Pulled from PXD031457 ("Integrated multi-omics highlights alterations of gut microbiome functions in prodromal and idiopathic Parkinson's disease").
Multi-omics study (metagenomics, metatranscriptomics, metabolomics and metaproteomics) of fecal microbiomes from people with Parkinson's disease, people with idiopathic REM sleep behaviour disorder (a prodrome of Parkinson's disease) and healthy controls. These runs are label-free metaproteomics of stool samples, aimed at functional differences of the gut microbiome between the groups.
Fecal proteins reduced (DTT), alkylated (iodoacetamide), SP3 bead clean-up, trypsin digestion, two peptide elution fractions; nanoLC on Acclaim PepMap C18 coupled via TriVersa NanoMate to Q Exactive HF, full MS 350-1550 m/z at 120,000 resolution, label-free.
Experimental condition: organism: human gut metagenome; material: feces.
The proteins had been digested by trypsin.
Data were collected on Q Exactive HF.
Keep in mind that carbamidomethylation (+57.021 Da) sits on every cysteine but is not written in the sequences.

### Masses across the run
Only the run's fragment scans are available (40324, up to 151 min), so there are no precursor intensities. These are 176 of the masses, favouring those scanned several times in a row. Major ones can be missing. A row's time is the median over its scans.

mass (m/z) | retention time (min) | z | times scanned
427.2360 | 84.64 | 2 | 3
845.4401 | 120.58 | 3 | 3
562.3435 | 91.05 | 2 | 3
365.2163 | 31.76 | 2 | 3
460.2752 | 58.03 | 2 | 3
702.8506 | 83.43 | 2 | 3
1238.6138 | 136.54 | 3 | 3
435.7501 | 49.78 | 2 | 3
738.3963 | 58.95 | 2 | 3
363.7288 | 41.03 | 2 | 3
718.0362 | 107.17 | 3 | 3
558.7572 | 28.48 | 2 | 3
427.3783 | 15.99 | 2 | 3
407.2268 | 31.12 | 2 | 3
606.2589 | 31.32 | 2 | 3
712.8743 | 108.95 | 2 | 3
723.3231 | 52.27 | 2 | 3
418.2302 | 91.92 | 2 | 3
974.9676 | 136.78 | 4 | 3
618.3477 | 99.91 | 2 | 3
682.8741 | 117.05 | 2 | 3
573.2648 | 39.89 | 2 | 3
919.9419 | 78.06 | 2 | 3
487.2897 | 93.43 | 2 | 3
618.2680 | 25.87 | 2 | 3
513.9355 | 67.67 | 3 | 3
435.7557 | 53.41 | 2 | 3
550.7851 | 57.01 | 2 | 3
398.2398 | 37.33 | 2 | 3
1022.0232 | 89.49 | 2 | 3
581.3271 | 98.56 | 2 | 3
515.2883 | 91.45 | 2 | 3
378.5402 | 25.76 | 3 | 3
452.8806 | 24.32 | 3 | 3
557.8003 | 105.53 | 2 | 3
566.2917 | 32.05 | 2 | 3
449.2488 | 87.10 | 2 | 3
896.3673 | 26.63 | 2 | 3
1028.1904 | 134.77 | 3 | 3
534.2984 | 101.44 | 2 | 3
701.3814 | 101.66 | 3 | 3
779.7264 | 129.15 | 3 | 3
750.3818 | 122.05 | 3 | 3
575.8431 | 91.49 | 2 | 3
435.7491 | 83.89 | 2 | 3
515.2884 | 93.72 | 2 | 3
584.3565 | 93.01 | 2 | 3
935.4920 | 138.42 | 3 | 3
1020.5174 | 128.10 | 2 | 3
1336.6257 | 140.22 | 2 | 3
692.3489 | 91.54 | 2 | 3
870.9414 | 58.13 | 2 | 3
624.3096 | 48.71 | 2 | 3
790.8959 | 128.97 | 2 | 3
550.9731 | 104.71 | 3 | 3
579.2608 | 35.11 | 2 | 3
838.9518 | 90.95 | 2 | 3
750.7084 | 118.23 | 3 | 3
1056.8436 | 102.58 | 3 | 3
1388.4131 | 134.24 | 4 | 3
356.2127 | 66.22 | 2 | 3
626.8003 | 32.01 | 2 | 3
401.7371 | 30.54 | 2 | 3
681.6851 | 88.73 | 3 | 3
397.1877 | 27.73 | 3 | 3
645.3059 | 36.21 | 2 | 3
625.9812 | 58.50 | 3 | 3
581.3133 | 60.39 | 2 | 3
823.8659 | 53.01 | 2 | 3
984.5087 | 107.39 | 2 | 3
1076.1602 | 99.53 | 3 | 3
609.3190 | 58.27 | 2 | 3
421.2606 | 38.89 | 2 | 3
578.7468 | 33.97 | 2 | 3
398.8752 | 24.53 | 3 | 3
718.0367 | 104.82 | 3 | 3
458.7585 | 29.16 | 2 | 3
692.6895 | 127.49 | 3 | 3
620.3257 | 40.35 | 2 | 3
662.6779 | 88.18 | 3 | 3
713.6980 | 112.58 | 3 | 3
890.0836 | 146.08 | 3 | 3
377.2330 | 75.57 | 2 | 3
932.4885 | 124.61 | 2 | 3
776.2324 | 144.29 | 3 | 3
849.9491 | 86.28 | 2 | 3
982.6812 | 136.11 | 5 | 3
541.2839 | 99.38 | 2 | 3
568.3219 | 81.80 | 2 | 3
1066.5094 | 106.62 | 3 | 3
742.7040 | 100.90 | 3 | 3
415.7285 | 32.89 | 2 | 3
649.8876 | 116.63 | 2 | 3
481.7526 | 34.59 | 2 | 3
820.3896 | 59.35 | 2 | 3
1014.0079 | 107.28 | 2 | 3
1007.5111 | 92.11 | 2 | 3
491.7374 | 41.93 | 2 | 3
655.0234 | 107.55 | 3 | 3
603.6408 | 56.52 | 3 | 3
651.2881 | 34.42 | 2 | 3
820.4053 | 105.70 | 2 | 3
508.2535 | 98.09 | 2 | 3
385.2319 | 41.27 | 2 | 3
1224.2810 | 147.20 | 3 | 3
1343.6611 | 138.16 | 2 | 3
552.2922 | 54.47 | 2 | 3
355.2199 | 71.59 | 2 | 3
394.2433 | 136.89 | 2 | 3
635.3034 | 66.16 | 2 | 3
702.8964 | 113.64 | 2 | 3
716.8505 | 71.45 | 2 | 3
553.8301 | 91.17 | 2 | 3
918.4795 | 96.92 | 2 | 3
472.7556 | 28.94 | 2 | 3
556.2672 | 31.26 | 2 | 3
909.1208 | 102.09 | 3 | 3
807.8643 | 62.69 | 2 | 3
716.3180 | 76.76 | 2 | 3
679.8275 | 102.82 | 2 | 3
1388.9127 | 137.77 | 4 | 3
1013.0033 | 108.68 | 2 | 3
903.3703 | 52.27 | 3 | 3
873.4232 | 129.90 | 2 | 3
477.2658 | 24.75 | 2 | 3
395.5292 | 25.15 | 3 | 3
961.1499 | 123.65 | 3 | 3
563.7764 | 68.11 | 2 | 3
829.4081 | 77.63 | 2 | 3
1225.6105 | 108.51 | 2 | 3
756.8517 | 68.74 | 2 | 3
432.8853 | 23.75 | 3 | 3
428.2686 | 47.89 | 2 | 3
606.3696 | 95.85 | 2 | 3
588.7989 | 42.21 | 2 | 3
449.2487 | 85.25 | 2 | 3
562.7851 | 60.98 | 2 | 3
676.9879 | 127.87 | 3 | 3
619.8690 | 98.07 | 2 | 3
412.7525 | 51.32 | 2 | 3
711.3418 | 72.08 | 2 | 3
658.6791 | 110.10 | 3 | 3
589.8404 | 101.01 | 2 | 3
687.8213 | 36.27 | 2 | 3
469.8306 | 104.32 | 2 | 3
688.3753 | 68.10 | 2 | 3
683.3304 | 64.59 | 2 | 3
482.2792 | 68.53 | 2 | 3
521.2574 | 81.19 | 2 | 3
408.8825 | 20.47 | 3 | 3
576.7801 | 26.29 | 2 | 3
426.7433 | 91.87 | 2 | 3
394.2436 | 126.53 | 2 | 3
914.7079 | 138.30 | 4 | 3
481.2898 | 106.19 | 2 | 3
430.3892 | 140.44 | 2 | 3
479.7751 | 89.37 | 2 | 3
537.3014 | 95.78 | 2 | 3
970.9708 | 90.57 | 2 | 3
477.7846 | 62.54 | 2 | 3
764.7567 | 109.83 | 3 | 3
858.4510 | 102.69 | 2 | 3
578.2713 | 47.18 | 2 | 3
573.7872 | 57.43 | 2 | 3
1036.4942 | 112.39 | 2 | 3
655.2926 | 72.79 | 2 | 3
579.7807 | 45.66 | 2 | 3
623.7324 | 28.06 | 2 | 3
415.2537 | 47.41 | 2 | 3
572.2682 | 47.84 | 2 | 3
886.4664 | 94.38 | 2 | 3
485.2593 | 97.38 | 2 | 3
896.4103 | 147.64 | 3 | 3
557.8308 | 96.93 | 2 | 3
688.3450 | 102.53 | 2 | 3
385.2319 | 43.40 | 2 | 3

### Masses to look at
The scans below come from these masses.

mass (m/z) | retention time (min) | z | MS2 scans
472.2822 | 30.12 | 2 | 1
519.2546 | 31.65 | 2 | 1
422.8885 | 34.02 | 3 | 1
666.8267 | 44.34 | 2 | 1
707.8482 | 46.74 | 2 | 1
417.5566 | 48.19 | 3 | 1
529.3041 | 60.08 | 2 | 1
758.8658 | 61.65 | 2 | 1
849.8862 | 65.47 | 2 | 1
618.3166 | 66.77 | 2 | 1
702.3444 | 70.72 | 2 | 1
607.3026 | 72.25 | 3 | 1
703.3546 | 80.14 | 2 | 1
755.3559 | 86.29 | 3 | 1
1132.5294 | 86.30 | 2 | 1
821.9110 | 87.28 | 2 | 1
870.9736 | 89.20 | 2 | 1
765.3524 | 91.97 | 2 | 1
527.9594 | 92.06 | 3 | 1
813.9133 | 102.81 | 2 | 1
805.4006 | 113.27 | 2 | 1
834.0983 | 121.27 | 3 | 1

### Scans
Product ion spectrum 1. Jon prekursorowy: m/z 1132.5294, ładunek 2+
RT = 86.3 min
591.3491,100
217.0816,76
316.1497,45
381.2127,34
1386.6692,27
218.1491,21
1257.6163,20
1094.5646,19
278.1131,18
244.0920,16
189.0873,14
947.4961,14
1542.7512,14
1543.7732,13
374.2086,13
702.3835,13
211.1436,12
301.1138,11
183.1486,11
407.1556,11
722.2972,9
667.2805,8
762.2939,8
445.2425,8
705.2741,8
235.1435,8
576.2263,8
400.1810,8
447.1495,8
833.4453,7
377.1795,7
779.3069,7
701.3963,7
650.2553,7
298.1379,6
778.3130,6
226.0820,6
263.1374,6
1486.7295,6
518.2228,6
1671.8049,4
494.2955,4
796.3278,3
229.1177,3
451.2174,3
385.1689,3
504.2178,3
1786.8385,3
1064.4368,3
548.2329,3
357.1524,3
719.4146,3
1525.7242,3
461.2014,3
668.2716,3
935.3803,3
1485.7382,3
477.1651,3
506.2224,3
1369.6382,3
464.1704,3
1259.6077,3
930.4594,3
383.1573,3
Annotation:
- 218.1491: y2
- 381.2127: y3
- 494.2955: y4
- 591.3491: y5
- 719.4146: y6
- 833.4453: y7
- 947.4961: y8
- 1094.5646: y9
- 1257.6163: y10
- 1386.6692: y11
- 1485.7382: y12
- 1542.7512: y13
- 1671.8049: y14
- 217.0816: b2
- 316.1497: b3
- 722.2972: b6
- 779.3069: b7
- 702.3835: y6-NH3
- 930.4594: y8-NH3
- 1369.6382: y11-NH3
- 1525.7242: y13-NH3
- 298.1379: b3-H2O
- 461.2014: b4-H2O
- 576.2263: b5-NH3
- 705.2741: b6-NH3
- 762.2939: b7-NH3
- 189.0873: a2
- 183.1486: int. PI-CO
- 211.1436: int. PI
- 226.0820: int. NE-H2O
- 229.1177: int. EV
- 235.1435: int. VY-CO
- 244.0920: int. NE
- 263.1374: int. VY
- 278.1131: int. YN
- 301.1138: int. NEG
- 357.1524: int. NNQ
- 374.2086: int. PIY
- 377.1795: int. VYN
- 400.1810: int. NEGV
- 407.1556: int. YNE
- 445.2425: int. PIYA
- 464.1704: int. YNEG
- 504.2178: int. FNNQ
- 506.2224: int. EVYN
- 1543.7732: y13+i
Top hit: SEVYNEGVEYFNNQPIYAK
Confidence: 0.99

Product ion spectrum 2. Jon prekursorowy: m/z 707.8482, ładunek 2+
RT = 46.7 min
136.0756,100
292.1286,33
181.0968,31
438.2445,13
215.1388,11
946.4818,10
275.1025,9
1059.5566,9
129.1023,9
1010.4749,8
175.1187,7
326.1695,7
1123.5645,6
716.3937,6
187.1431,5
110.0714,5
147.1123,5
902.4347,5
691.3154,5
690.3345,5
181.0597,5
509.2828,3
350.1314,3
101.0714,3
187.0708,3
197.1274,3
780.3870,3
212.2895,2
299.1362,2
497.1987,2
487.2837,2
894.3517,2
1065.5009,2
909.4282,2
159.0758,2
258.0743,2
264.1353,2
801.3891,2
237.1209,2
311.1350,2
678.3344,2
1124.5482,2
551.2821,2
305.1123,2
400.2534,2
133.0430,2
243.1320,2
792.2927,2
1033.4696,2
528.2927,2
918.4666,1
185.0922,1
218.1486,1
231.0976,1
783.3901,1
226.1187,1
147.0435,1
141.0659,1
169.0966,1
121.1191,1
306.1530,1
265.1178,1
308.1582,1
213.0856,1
Annotation:
- 147.1123: y1
- 218.1486: y2
- 551.2821: y5
- 780.3870: y7
- 909.4282: y8
- 1010.4749: y9
- 1123.5645: y10
- 292.1286: b2
- 129.1023: y1-H2O
- 400.2534: y4-CH4SO
- 487.2837: y5-CH4SO
- 716.3937: y7-CH4SO
- 946.4818: y9-CH4SO
- 1059.5566: y10-CH4SO
- 275.1025: b2-NH3
- 264.1353: a2
- 187.1431: int. LT-CO
- 197.1274: int. LT-H2O
- 213.0856: int. TE-H2O
- 215.1388: int. LT
- 231.0976: int. TE
- 101.0714: immonium Q
- 136.0756: immonium Y
Top hit: YQLTETQSM(+15.99)VAK
Confidence: 0.99

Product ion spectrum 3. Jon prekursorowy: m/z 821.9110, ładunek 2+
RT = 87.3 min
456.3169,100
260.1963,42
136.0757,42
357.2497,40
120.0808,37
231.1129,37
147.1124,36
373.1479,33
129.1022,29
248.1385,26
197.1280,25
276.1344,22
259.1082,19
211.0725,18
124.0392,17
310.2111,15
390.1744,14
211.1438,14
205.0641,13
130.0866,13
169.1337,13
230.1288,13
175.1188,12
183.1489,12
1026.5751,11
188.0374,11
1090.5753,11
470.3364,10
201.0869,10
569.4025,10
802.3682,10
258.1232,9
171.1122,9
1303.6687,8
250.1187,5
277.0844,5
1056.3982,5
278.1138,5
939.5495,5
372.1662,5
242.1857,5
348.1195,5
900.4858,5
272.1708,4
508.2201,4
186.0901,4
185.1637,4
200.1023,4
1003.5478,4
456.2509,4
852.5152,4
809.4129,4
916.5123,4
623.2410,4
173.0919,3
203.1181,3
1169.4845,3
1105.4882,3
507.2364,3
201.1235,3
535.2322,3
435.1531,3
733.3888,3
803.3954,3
Annotation:
- 147.1124: y1
- 260.1963: y2
- 456.3169: y4
- 569.4025: y5
- 916.5123: y8
- 1003.5478: y9
- 1090.5753: y10
- 276.1344: b2
- 390.1744: b3
- 129.1022: y1-H2O
- 130.0866: y1-NH3
- 242.1857: y2-H2O
- 258.1232: b2-H2O
- 259.1082: b2-NH3
- 372.1662: b3-H2O
- 373.1479: b3-NH3
- 535.2322: b4-H2O
- 623.2410: b5-NH3
- 1056.3982: b9-H2O
- 1169.4845: b10-H2O
- 248.1385: a2
- 169.1337: int. PV-CO
- 183.1489: int. IP-CO
- 197.1280: int. PV
- 211.1438: int. IP
- 250.1187: int. NY-CO
- 278.1138: int. NY
- 310.2111: int. IPV
- 348.1195: int. SME
- 435.1531: int. SSME
- 120.0808: immonium F
- 136.0757: immonium Y
Top hit: QFNYSSSMEIPVLK
Confidence: 0.85

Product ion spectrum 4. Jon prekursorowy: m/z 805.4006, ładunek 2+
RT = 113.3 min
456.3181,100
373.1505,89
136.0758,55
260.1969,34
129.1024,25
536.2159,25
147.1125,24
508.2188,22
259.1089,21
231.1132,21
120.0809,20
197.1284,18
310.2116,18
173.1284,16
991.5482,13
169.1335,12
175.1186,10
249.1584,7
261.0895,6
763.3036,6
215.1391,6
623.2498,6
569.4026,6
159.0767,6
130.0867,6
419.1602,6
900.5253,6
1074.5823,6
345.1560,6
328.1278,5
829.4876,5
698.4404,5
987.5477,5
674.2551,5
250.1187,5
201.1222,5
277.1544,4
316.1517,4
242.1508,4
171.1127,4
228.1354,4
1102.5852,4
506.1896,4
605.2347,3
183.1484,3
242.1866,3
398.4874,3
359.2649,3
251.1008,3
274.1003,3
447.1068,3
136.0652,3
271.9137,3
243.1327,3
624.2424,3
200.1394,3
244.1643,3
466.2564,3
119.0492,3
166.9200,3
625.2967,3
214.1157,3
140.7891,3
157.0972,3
Annotation:
- 147.1125: y1
- 260.1969: y2
- 359.2649: y3
- 456.3181: y4
- 569.4026: y5
- 698.4404: y6
- 829.4876: y7
- 900.5253: y8
- 987.5477: y9
- 1074.5823: y10
- 259.1089: b2
- 373.1505: b3
- 536.2159: b4
- 623.2498: b5
- 129.1024: y1-H2O
- 130.0867: y1-NH3
- 242.1866: y2-H2O
- 605.2347: b5-H2O
- 763.3036: b7-H2O
- 231.1132: a2
- 345.1560: a3
- 508.2188: a4
- 159.0767: int. SA
- 169.1335: int. PV-CO
- 197.1284: int. PV
- 215.1391: int. EI-CO
- 243.1327: int. EI
- 251.1008: int. YS
- 261.0895: int. ME
- 310.2116: int. IPV
- 419.1602: int. SAME
- 120.0809: immonium F
- 136.0758: immonium Y
- 624.2424: b5+i
Top hit: (-17.03)-QFNYSSAMEIPVLK
Confidence: 0.99

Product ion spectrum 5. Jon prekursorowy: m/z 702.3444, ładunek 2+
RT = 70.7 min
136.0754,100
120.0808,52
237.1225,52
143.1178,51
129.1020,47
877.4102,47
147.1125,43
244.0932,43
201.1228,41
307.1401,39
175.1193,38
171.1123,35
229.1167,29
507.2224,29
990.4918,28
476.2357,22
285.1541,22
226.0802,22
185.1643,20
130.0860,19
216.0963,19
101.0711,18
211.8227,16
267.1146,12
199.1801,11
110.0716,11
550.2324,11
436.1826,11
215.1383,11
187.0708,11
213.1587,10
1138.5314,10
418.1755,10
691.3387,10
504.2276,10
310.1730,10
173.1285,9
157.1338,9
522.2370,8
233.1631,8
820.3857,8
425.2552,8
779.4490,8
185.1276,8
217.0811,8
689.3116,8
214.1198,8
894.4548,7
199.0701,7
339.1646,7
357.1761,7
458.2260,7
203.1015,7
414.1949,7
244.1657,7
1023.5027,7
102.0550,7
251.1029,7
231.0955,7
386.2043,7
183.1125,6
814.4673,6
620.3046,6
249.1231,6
Annotation:
- 147.1125: y1
- 307.1401: y2
- 436.1826: y3
- 507.2224: y4
- 620.3046: y5
- 691.3387: y6
- 820.3857: y7
- 877.4102: y8
- 990.4918: y9
- 171.1123: b2
- 285.1541: b3
- 414.1949: b4
- 129.1020: y1-H2O
- 130.0860: y1-NH3
- 418.1755: y3-H2O
- 143.1178: a2
- 386.2043: a4
- 339.1646: int. NEL-H2O
- 357.1761: int. NEL
- 102.0550: immonium E
Top hit: AVNELGEALAECK
Confidence: 0.99

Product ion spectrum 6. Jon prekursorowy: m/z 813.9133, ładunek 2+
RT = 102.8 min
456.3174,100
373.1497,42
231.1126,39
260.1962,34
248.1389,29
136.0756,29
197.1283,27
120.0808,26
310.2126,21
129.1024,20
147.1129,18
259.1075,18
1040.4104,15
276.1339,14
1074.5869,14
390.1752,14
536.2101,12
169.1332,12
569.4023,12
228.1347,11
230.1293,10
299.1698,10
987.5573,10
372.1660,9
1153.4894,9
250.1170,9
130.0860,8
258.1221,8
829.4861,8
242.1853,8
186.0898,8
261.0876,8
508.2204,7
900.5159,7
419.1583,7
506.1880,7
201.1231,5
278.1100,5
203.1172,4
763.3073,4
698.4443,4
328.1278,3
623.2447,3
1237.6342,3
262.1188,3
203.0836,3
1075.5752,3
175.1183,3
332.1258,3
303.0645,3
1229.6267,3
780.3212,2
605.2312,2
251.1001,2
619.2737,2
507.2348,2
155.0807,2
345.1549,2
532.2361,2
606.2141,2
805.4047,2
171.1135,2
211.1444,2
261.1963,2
Compared with scan 4, this peptide measures about 17.03 Da heavier. The peaks in common include that scan's y2, y4, y5, y6, y7, y8, y9 and y10. Moved by the same mass: that scan's b2 to 276.1339, b3 to 390.1752.
Annotation:
- 147.1129: y1
- 260.1962: y2
- 456.3174: y4
- 569.4023: y5
- 698.4443: y6
- 829.4861: y7
- 900.5159: y8
- 987.5573: y9
- 1074.5869: y10
- 276.1339: b2
- 390.1752: b3
- 129.1024: y1-H2O
- 130.0860: y1-NH3
- 242.1853: y2-H2O
- 258.1221: b2-H2O
- 259.1075: b2-NH3
- 372.1660: b3-H2O
- 373.1497: b3-NH3
- 536.2101: b4-NH3
- 623.2447: b5-NH3
- 1040.4104: b9-H2O
- 1153.4894: b10-H2O
- 248.1389: a2
- 805.4047: prec-NH3^2
- 169.1332: int. PV-CO
- 197.1283: int. PV
- 203.0836: int. AM
- 211.1444: int. IP
- 250.1170: int. NY-CO
- 251.1001: int. YS
- 261.0876: int. ME
- 262.1188: int. FN
- 278.1100: int. NY
- 310.2126: int. IPV
- 332.1258: int. AME
- 419.1583: int. SAME
- 120.0808: immonium F
- 136.0756: immonium Y
- 261.1963: y2+i
- 1075.5752: y10+i
Top hit: QFNYSSAMEIPVLK
Confidence: 0.99

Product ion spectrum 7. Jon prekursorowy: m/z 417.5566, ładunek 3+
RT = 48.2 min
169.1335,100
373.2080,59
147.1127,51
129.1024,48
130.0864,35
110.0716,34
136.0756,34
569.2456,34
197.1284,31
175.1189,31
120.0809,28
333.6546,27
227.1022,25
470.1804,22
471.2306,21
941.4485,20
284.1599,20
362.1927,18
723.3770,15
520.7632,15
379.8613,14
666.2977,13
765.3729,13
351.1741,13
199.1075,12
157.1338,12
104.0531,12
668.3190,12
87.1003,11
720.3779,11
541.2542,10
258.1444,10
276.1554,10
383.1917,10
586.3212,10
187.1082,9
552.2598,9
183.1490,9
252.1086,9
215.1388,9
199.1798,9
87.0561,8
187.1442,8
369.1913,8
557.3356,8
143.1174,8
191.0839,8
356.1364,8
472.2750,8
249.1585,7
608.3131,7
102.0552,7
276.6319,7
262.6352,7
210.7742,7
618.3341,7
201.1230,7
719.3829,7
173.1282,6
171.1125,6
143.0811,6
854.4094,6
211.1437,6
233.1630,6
Annotation:
- 147.1127: y1
- 276.1554: y2
- 373.2080: y3
- 187.1082: y3^2
- 472.2750: y4
- 586.3212: y5
- 723.3770: y6
- 362.1927: y6^2
- 854.4094: y7
- 941.4485: y8
- 471.2306: y8^2
- 520.7632: y9^2
- 379.8613: y10^3
- 211.1437: b2
- 129.1024: y1-H2O
- 130.0864: y1-NH3
- 258.1444: y2-H2O
- 183.1490: a2
- 284.1599: int. PVS
- 351.1741: int. HNV
- 356.1364: int. SMH
- 470.1804: int. SMHN
- 552.2598: int. PVSMH
- 666.2977: int. PVSMHN
- 87.0561: immonium N
- 102.0552: immonium E
- 104.0531: immonium M
- 110.0716: immonium H
Top hit: IPVSMHNVPEK
Confidence: 0.99

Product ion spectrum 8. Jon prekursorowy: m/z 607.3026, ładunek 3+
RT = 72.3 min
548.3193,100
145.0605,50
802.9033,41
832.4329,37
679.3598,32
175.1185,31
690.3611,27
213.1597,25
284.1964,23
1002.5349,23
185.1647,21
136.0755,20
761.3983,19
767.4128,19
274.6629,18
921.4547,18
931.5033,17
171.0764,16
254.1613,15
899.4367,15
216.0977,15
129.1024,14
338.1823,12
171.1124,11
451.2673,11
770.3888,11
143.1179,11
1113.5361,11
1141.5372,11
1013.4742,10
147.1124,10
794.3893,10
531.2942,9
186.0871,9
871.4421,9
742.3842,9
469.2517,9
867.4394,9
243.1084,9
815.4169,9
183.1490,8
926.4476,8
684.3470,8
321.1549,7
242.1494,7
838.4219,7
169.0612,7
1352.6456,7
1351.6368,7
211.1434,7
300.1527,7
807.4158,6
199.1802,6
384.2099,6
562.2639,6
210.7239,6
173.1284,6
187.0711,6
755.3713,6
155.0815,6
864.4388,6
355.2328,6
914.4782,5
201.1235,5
Annotation:
- 175.1185: y1
- 338.1823: y2
- 451.2673: y3
- 548.3193: y4
- 274.6629: y4^2
- 679.3598: y5
- 807.4158: y6
- 864.4388: y7
- 921.4547: y8
- 1351.6368: y12
- 802.9033: y14^2
- 838.4219: y15^2
- 145.0605: b2
- 216.0977: b3
- 469.2517: b5
- 770.3888: b8
- 899.4367: b9
- 1013.4742: b11
- 1141.5372: b12
- 321.1549: y2-NH3
- 531.2942: y4-NH3
- 794.3893: y14-NH3^2
- 562.2639: b12-H2O^2
- 871.4421: a9
- 1113.5361: a12
- 155.0815: int. PG
- 169.0612: int. EG-H2O
- 183.1490: int. PL-CO
- 186.0871: int. GQ
- 187.0711: int. EG
- 211.1434: int. PL
- 243.1084: int. GGQ
- 254.1613: int. PR
- 684.3470: int. PRPGFE
- 136.0755: immonium Y
- 1352.6456: y12+i
Top hit: SGAPRPGFEGGQMPLYR
Confidence: 0.99

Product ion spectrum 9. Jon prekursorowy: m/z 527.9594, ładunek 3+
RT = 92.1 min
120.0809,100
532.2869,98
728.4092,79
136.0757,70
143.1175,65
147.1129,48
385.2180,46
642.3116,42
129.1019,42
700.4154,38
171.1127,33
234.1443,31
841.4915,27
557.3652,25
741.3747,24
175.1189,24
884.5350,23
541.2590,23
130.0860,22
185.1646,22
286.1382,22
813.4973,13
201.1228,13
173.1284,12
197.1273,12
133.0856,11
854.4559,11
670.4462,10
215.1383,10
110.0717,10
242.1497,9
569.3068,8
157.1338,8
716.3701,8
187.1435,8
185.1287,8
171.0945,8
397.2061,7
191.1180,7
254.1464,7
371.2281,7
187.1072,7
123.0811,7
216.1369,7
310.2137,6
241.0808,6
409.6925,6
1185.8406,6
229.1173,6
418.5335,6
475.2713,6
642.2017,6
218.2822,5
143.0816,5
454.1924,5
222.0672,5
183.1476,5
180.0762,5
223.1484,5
Annotation:
- 147.1129: y1
- 234.1443: y2
- 397.2061: y3
- 541.2590: y5
- 642.3116: y6
- 741.3747: y7
- 854.4559: y8
- 385.2180: b3
- 532.2869: b4
- 728.4092: b6
- 841.4915: b7
- 129.1019: y1-H2O
- 130.0860: y1-NH3
- 216.1369: y2-H2O
- 700.4154: a6
- 813.4973: a7
- 173.1284: int. VT-CO
- 197.1273: int. PV
- 201.1228: int. VT
- 229.1173: int. LD
- 310.2137: int. PVI
- 371.2281: int. IVTG
- 120.0809: immonium F
- 136.0757: immonium Y
Top hit: RLDFPVIVTGSYSK
Confidence: 0.99

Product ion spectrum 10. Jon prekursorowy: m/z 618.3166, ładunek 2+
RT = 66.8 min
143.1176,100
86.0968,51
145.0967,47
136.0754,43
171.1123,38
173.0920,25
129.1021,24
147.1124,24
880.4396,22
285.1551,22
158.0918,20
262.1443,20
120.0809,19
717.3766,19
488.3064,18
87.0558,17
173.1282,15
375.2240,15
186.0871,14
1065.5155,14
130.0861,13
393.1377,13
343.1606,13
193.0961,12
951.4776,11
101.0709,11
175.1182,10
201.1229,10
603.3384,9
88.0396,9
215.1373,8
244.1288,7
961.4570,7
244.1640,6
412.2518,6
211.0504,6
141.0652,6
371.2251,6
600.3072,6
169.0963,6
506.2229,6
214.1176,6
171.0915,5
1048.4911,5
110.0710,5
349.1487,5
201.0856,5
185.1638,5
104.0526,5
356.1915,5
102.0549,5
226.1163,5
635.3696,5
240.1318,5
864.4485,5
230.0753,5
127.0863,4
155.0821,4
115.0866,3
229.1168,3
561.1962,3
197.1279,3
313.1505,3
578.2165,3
Annotation:
- 147.1124: y1
- 375.2240: y3
- 488.3064: y4
- 603.3384: y5
- 717.3766: y6
- 880.4396: y7
- 951.4776: y8
- 1065.5155: y9
- 171.1123: b2
- 285.1551: b3
- 356.1915: b4
- 129.1021: y1-H2O
- 130.0861: y1-NH3
- 244.1288: y2-H2O
- 1048.4911: y9-NH3
- 143.1176: a2
- 158.0918: int. NA-CO
- 186.0871: int. NA
- 201.1229: int. DL-CO
- 214.1176: int. VN
- 229.1168: int. DL
- 230.0753: int. ND
- 343.1606: int. NDL
- 349.1487: int. NAY
- 393.1377: int. YND
- 506.2229: int. YNDL
- 86.0968: immonium L/I
- 87.0558: immonium N
- 88.0396: immonium D
- 136.0754: immonium Y
Top hit: AVNAYNDLLDK
Confidence: 0.99

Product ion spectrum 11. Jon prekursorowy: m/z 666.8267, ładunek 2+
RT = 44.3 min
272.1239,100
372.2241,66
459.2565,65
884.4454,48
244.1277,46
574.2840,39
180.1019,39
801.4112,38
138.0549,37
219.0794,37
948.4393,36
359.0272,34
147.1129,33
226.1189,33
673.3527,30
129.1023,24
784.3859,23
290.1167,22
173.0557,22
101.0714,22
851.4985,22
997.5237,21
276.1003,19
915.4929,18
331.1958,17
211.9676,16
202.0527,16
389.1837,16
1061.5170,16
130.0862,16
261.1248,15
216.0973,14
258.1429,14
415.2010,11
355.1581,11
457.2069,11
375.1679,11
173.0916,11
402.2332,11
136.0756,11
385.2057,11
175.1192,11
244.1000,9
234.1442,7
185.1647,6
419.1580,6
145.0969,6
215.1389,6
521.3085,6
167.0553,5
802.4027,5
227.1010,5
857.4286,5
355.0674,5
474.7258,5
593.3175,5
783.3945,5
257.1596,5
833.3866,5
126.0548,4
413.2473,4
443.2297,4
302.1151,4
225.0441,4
Annotation:
- 147.1129: y1
- 372.2241: y3
- 459.2565: y4
- 574.2840: y5
- 673.3527: y6
- 801.4112: y7
- 948.4393: y8
- 474.7258: y8^2
- 173.0557: b2
- 272.1239: b3
- 385.2057: b4
- 129.1023: y1-H2O
- 130.0862: y1-NH3
- 257.1596: y2-H2O
- 258.1429: y2-NH3
- 783.3945: y7-H2O
- 784.3859: y7-NH3
- 884.4454: y8-CH4SO
- 997.5237: y9-CH4SO
- 244.1277: a3
- 226.1189: int. PQ
- 261.1248: int. IM(+15.99)
- 276.1003: int. M(+15.99)Q
- 375.1679: int. M(+15.99)QV
- 389.1837: int. IM(+15.99)Q
- 101.0714: immonium Q
- 802.4027: y7+i
Top hit: DGVIM(+15.99)QVDSPQK
Confidence: 0.99

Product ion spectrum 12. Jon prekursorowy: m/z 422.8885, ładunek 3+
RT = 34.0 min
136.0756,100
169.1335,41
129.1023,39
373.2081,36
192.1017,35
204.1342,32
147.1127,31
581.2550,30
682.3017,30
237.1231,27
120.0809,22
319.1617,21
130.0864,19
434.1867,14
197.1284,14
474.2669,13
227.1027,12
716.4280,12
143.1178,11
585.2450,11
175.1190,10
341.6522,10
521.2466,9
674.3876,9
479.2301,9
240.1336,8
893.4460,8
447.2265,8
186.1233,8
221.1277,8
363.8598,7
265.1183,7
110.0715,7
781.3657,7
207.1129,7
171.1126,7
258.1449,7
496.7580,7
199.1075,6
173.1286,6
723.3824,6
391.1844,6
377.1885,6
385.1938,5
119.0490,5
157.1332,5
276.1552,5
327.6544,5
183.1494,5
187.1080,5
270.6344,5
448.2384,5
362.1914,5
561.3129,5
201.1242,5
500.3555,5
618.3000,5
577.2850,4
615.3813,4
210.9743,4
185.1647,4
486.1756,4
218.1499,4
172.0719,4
Relative to scan 7, the neutral mass is about 16.00 Da heavier. The peaks in common include that scan's y1, y2, y3, y3^2, y6 and y6^2. Shifted by that mass, divided by the ion's charge: scan 7's y8^2 to 479.2301, y10^3 to 385.1938.
Annotation:
- 147.1127: y1
- 276.1552: y2
- 373.2081: y3
- 187.1080: y3^2
- 723.3824: y6
- 362.1914: y6^2
- 479.2301: y8^2
- 577.2850: y10^2
- 385.1938: y10^3
- 129.1023: y1-H2O
- 130.0864: y1-NH3
- 258.1449: y2-H2O
- 893.4460: y8-CH4SO
- 447.2265: y8-CH4SO^2
- 183.1494: a2
- 110.0715: immonium H
Top hit: IPVSM(+15.99)HNVPEK
Confidence: 0.99

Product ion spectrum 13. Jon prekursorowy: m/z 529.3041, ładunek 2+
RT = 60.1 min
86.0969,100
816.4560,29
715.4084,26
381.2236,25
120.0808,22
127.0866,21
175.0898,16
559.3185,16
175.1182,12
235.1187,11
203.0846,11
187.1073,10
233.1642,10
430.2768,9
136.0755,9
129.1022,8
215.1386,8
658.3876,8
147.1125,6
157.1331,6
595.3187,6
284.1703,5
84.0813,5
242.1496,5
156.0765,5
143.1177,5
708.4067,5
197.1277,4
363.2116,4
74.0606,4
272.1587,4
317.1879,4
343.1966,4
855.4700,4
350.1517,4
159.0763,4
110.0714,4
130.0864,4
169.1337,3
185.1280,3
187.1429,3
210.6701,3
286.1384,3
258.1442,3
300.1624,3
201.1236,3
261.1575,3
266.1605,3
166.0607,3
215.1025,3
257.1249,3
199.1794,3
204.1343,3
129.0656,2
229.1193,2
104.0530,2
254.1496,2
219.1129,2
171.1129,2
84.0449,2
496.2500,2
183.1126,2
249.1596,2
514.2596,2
Annotation:
- 175.1182: y1
- 430.2768: y4
- 559.3185: y5
- 658.3876: y6
- 715.4084: y7
- 816.4560: y8
- 129.0656: b2
- 242.1496: b3
- 343.1966: b4
- 300.1624: y3-NH3
- 143.1177: int. GI-CO
- 157.1331: int. IA-CO
- 159.0763: int. TG
- 171.1129: int. GI
- 185.1280: int. IA
- 187.1429: int. IT-CO
- 197.1277: int. IT-H2O
- 201.1236: int. VE-CO
- 215.1386: int. IT
- 229.1193: int. VE
- 254.1496: int. GIT-H2O
- 258.1442: int. TGV
- 272.1587: int. GIT
- 286.1384: int. GVE
- 74.0606: immonium T
- 84.0449: immonium E-H2O
- 86.0969: immonium L/I
Top hit: AGITGVEIAAR
Confidence: 0.99

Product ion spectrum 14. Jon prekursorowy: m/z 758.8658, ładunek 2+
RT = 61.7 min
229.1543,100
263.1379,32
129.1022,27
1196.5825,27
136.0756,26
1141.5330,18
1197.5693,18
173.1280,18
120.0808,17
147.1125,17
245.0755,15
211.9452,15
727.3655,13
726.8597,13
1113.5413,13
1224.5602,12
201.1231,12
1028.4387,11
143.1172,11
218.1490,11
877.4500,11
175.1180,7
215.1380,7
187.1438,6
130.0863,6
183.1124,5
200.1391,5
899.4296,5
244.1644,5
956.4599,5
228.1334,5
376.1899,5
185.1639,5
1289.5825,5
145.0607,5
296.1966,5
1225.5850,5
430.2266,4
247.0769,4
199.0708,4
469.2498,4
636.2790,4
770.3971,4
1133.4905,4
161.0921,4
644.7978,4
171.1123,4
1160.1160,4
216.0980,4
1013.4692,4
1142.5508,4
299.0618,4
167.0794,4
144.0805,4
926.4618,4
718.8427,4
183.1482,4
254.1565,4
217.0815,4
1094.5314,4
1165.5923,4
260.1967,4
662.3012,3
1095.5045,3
Relative to scan 8, the neutral mass is about 303.17 Da lighter. Recurring here: that scan's b2, b3, b5, b8, b9, b11 and b12. Shifted by that mass: that scan's y5 to 376.1899 (y3 here).
Annotation:
- 229.1543: y2
- 376.1899: y3
- 145.0607: b2
- 216.0980: b3
- 469.2498: b5
- 770.3971: b8
- 899.4296: b9
- 956.4599: b10
- 1013.4692: b11
- 1141.5330: b12
- 644.7978: b13^2
- 1224.5602: b13-CH4SO
- 636.2790: b13-NH3^2
- 1113.5413: a12
- 726.8597: prec-CH4SO^2
- 120.0808: immonium F
- 727.3655: prec-CH4SO^2+i
- 1142.5508: b12+i
Top hit: SGAPRPGFEGGQM(+15.99)PL
Confidence: 0.99

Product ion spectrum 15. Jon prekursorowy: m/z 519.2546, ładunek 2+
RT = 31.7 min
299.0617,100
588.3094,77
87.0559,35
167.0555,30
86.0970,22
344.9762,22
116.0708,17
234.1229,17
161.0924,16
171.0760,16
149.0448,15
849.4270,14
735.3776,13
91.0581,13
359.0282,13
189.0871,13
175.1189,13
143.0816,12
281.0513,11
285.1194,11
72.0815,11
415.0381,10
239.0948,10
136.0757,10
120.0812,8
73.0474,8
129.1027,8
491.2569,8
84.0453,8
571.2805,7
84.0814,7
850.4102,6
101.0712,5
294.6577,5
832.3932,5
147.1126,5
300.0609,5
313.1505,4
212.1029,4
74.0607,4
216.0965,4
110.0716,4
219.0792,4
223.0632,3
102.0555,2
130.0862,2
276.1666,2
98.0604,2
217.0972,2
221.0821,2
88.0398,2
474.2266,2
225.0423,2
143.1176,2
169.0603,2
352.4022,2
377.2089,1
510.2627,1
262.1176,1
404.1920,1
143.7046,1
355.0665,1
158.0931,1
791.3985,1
Annotation:
- 175.1189: y1
- 276.1666: y2
- 491.2569: y4
- 588.3094: y5
- 294.6577: y5^2
- 735.3776: y6
- 849.4270: y7
- 189.0871: b2
- 158.0931: y1-NH3
- 474.2266: y4-NH3
- 571.2805: y5-NH3
- 832.3932: y7-NH3
- 171.0760: b2-H2O
- 285.1194: b3-H2O
- 161.0924: a2
- 313.1505: int. PNT
- 74.0607: immonium T
- 87.0559: immonium N
- 120.0812: immonium F
Top hit: STNFPNTTR
Confidence: 0.99

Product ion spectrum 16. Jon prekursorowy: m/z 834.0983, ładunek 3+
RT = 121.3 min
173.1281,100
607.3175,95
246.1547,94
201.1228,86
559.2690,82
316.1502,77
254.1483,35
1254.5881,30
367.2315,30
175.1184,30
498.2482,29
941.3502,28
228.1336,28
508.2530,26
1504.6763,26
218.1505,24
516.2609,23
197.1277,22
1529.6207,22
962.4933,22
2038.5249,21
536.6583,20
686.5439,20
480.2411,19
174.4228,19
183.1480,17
Annotation:
- 175.1184: y1
- 246.1547: y2
- 508.2530: y4
- 607.3175: y5
- 962.4933: y8
- 1254.5881: y10
- 1504.6763: y12
- 201.1228: b2
- 316.1502: b3
- 516.2609: b5
- 498.2482: b5-H2O
- 173.1281: a2
- 197.1277: int. PV
- 228.1336: int. NI
- 254.1483: int. PVG
- 367.2315: int. IPVG
Top hit: TVDLSIPVGLSYEYQNIVFDAR via the M+1 peak
Confidence: 0.90

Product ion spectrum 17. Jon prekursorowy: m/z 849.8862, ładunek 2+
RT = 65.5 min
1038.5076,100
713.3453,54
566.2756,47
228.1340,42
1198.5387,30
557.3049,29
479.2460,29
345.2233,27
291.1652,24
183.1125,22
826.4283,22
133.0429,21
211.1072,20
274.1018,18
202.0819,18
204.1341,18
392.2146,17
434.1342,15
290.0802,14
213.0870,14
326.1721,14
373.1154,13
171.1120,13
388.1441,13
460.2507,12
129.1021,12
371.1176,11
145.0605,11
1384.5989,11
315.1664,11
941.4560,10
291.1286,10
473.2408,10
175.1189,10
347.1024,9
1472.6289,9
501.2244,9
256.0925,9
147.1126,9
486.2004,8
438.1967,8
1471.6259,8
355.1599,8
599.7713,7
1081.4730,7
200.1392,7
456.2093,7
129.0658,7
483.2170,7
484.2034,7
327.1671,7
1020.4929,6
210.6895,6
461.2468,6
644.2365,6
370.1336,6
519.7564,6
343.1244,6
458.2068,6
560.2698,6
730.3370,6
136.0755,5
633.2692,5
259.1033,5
Annotation:
- 147.1126: y1
- 204.1341: y2
- 291.1652: y3
- 392.2146: y4
- 479.2460: y5
- 566.2756: y6
- 713.3453: y7
- 826.4283: y8
- 941.4560: y9
- 1038.5076: y10
- 519.7564: y10^2
- 1198.5387: y11
- 599.7713: y11^2
- 1384.5989: y13
- 1471.6259: y14
- 228.1340: b2
- 315.1664: b3
- 501.2244: b5
- 129.1021: y1-H2O
- 1020.4929: y10-H2O
- 211.1072: b2-NH3
- 355.1599: b4-NH3
- 483.2170: b5-H2O
- 484.2034: b5-NH3
- 644.2365: b6-NH3
- 200.1392: a2
- 473.2408: a5
- 145.0605: int. SG
- 202.0819: int. NS
- 213.0870: int. PD
- 256.0925: int. SGE-H2O
- 259.1033: int. NSG
- 274.1018: int. SGE
- 290.0802: int. EC
- 326.1721: int. PDI
- 347.1024: int. GEC
- 373.1154: int. CPD
- 388.1441: int. NSGE
- 434.1342: int. SGEC
- 486.2004: int. CPDI
- 560.2698: int. PDIFS
- 133.0429: immonium C(cam)
- 1472.6289: y14+i
Top hit: LNSGECPDIFSSTSGK
Confidence: 0.99

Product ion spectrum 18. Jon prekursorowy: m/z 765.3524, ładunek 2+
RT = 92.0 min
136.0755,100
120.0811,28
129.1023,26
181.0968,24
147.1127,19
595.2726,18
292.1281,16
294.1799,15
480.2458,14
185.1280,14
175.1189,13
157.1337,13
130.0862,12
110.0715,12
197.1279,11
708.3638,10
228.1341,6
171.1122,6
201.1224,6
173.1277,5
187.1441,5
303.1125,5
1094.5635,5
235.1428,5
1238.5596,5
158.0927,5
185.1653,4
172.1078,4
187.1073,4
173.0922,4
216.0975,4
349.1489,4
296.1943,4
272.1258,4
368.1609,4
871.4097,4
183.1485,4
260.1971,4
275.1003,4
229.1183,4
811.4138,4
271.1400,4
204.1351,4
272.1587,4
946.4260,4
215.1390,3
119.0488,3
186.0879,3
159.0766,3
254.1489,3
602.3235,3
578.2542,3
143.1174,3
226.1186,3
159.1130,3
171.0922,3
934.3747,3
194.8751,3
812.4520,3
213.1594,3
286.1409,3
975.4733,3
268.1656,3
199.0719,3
Annotation:
- 147.1127: y1
- 294.1799: y2
- 480.2458: y4
- 595.2726: y5
- 708.3638: y6
- 871.4097: y7
- 1238.5596: y10
- 292.1281: b2
- 349.1489: b3
- 129.1023: y1-H2O
- 130.0862: y1-NH3
- 578.2542: y5-NH3
- 275.1003: b2-NH3
- 158.0927: int. QG-CO
- 186.0879: int. QG
- 201.1224: int. LN(+0.98)-CO
- 229.1183: int. LN(+0.98)
- 286.1409: int. LN(+0.98)G
- 368.1609: int. GFY
- 120.0811: immonium F
- 136.0755: immonium Y
Top hit: YQGFYYLN(+0.98)GEFK
Confidence: 0.99

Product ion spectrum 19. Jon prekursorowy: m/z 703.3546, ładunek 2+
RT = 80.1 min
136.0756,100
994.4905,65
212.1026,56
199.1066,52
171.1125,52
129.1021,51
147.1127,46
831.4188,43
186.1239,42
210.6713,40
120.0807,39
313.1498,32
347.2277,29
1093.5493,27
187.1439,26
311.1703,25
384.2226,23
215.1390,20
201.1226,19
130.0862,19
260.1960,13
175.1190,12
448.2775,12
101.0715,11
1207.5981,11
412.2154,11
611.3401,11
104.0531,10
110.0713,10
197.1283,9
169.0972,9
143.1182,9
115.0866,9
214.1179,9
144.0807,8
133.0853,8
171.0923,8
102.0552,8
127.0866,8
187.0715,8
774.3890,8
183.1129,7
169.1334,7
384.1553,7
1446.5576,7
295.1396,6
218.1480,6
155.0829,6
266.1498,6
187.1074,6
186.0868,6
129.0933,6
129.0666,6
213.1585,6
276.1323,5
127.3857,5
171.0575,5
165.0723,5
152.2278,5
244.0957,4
Annotation:
- 147.1127: y1
- 260.1960: y2
- 347.2277: y3
- 448.2775: y4
- 611.3401: y5
- 774.3890: y6
- 831.4188: y7
- 994.4905: y8
- 1093.5493: y9
- 1207.5981: y10
- 199.1066: b2
- 313.1498: b3
- 412.2154: b4
- 129.1021: y1-H2O
- 130.0862: y1-NH3
- 295.1396: b3-H2O
- 171.1125: a2
- 384.2226: a4
- 183.1129: int. SL-H2O
- 186.1239: int. NV-CO
- 201.1226: int. SL
- 212.1026: int. PN
- 214.1179: int. NV
- 311.1703: int. PNV
- 384.1553: int. YGY
- 136.0756: immonium Y
Top hit: TPNVYGYYTSLK
Confidence: 0.99

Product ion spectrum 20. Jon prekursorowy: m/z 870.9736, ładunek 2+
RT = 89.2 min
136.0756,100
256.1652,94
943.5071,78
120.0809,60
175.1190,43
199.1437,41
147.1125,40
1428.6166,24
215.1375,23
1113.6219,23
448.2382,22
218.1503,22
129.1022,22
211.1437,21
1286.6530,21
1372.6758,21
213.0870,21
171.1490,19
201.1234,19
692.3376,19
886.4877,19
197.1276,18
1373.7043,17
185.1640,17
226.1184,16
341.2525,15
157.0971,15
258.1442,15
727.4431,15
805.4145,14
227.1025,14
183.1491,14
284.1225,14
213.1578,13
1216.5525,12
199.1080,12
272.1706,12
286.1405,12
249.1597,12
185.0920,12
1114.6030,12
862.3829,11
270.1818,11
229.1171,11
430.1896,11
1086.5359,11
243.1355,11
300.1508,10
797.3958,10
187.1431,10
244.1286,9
Annotation:
- 147.1125: y1
- 218.1503: y2
- 448.2382: y4
- 886.4877: y8
- 943.5071: y9
- 1113.6219: y11
- 157.0971: b2
- 256.1652: b3
- 201.1234: y2-NH3
- 129.1022: a2
- 258.1442: int. ISG
- 270.1818: int. GVI
- 284.1225: int. GPE
- 286.1405: int. DGI
Top hit: VGVISGDGIGPEIVTEAK
Confidence: 0.99

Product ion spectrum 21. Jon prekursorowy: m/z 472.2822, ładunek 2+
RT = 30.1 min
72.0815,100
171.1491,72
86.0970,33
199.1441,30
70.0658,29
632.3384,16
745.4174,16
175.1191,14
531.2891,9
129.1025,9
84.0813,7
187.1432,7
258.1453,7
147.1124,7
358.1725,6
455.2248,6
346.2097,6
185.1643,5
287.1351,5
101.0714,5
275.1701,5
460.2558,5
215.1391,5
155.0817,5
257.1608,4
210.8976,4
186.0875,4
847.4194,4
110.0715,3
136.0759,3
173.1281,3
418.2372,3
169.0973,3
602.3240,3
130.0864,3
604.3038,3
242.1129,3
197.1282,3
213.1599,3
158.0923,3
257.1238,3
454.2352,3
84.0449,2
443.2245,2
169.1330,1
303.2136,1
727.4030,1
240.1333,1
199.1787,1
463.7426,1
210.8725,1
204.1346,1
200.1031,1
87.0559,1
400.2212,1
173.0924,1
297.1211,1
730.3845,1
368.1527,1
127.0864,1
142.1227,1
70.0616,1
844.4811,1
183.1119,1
Annotation:
- 147.1124: y1
- 275.1701: y2
- 346.2097: y3
- 460.2558: y4
- 531.2891: y5
- 632.3384: y6
- 745.4174: y7
- 844.4811: y8
- 199.1441: b2
- 129.1025: y1-H2O
- 130.0864: y1-NH3
- 257.1608: y2-H2O
- 258.1453: y2-NH3
- 443.2245: y4-NH3
- 727.4030: y7-H2O
- 171.1491: a2
- 155.0817: int. TA-H2O
- 158.0923: int. AN-CO
- 173.0924: int. TA
- 185.1643: int. VL-CO
- 186.0875: int. AN
- 187.1432: int. LT-CO
- 197.1282: int. LT-H2O
- 200.1031: int. AQ
- 213.1599: int. VL
- 215.1391: int. LT
- 257.1238: int. ANA
- 287.1351: int. TAN
- 358.1725: int. TANA
- 400.2212: int. LTAN
- 72.0815: immonium V
- 84.0449: immonium Q-NH3
- 84.0813: immonium K-NH3
- 86.0970: immonium L/I
- 87.0559: immonium N
- 101.0714: immonium Q
Top hit: VVLTANAQK
Confidence: 0.99

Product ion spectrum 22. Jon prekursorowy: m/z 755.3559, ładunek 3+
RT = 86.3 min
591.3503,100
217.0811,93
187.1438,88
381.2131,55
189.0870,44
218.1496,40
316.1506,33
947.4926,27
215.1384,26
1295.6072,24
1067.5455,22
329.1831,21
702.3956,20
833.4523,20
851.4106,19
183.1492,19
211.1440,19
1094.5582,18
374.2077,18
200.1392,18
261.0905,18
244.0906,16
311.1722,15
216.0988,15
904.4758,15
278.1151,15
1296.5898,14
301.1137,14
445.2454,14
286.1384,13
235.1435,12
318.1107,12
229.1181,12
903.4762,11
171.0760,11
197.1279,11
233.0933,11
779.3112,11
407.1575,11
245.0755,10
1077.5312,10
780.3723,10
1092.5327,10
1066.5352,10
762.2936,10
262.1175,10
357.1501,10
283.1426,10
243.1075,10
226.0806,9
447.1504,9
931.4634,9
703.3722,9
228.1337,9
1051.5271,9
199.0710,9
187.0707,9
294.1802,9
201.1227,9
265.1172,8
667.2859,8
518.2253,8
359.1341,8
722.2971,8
The same neutral mass as scan 1, at another charge and at about the same time. Shared peaks include scan 1's b6, b7, y2, y3, y5, y7, y8 and y9.
Annotation:
- 218.1496: y2
- 381.2131: y3
- 591.3503: y5
- 833.4523: y7
- 947.4926: y8
- 1094.5582: y9
- 217.0811: b2
- 316.1506: b3
- 722.2971: b6
- 779.3112: b7
- 200.1392: y2-H2O
- 201.1227: y2-NH3
- 1077.5312: y9-NH3
- 199.0710: b2-H2O
- 762.2936: b7-NH3
- 189.0870: a2
- 183.1492: int. PI-CO
- 187.0707: int. EG
- 211.1440: int. PI
- 216.0988: int. NE-CO
- 226.0806: int. NE-H2O
- 229.1181: int. EV
- 243.1075: int. NQ
- 244.0906: int. NE
- 262.1175: int. FN
- 278.1151: int. YN
- 286.1384: int. EGV
- 301.1137: int. NEG
- 357.1501: int. NNQ
- 374.2077: int. PIY
- 407.1575: int. YNE
- 445.2454: int. PIYA
Top hit: SEVYNEGVEYFNNQPIYAK
Confidence: 0.99

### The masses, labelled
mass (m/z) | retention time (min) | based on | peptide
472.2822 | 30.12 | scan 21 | VVLTANAQK
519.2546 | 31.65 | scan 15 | STNFPNTTR
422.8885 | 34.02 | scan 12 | IPVSM(+15.99)HNVPEK
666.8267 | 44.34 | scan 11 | DGVIM(+15.99)QVDSPQK
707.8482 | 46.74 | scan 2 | YQLTETQSM(+15.99)VAK
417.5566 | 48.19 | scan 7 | IPVSMHNVPEK
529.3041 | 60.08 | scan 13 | AGITGVEIAAR
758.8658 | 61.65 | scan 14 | SGAPRPGFEGGQM(+15.99)PL
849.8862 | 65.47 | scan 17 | LNSGECPDIFSSTSGK
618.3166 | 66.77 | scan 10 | AVNAYNDLLDK
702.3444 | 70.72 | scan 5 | AVNELGEALAECK
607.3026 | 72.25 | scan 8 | SGAPRPGFEGGQMPLYR
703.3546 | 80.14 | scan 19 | TPNVYGYYTSLK
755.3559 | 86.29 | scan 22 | SEVYNEGVEYFNNQPIYAK
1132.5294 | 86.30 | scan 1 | SEVYNEGVEYFNNQPIYAK
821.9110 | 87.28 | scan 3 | QFNYSSSMEIPVLK
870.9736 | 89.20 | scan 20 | VGVISGDGIGPEIVTEAK
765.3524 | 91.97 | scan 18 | YQGFYYLN(+0.98)GEFK
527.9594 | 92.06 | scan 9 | RLDFPVIVTGSYSK
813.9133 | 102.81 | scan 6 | QFNYSSAMEIPVLK
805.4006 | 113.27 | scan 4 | (-17.03)-QFNYSSAMEIPVLK
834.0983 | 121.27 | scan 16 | TVDLSIPVGLSYEYQNIVFDAR via the M+1 peak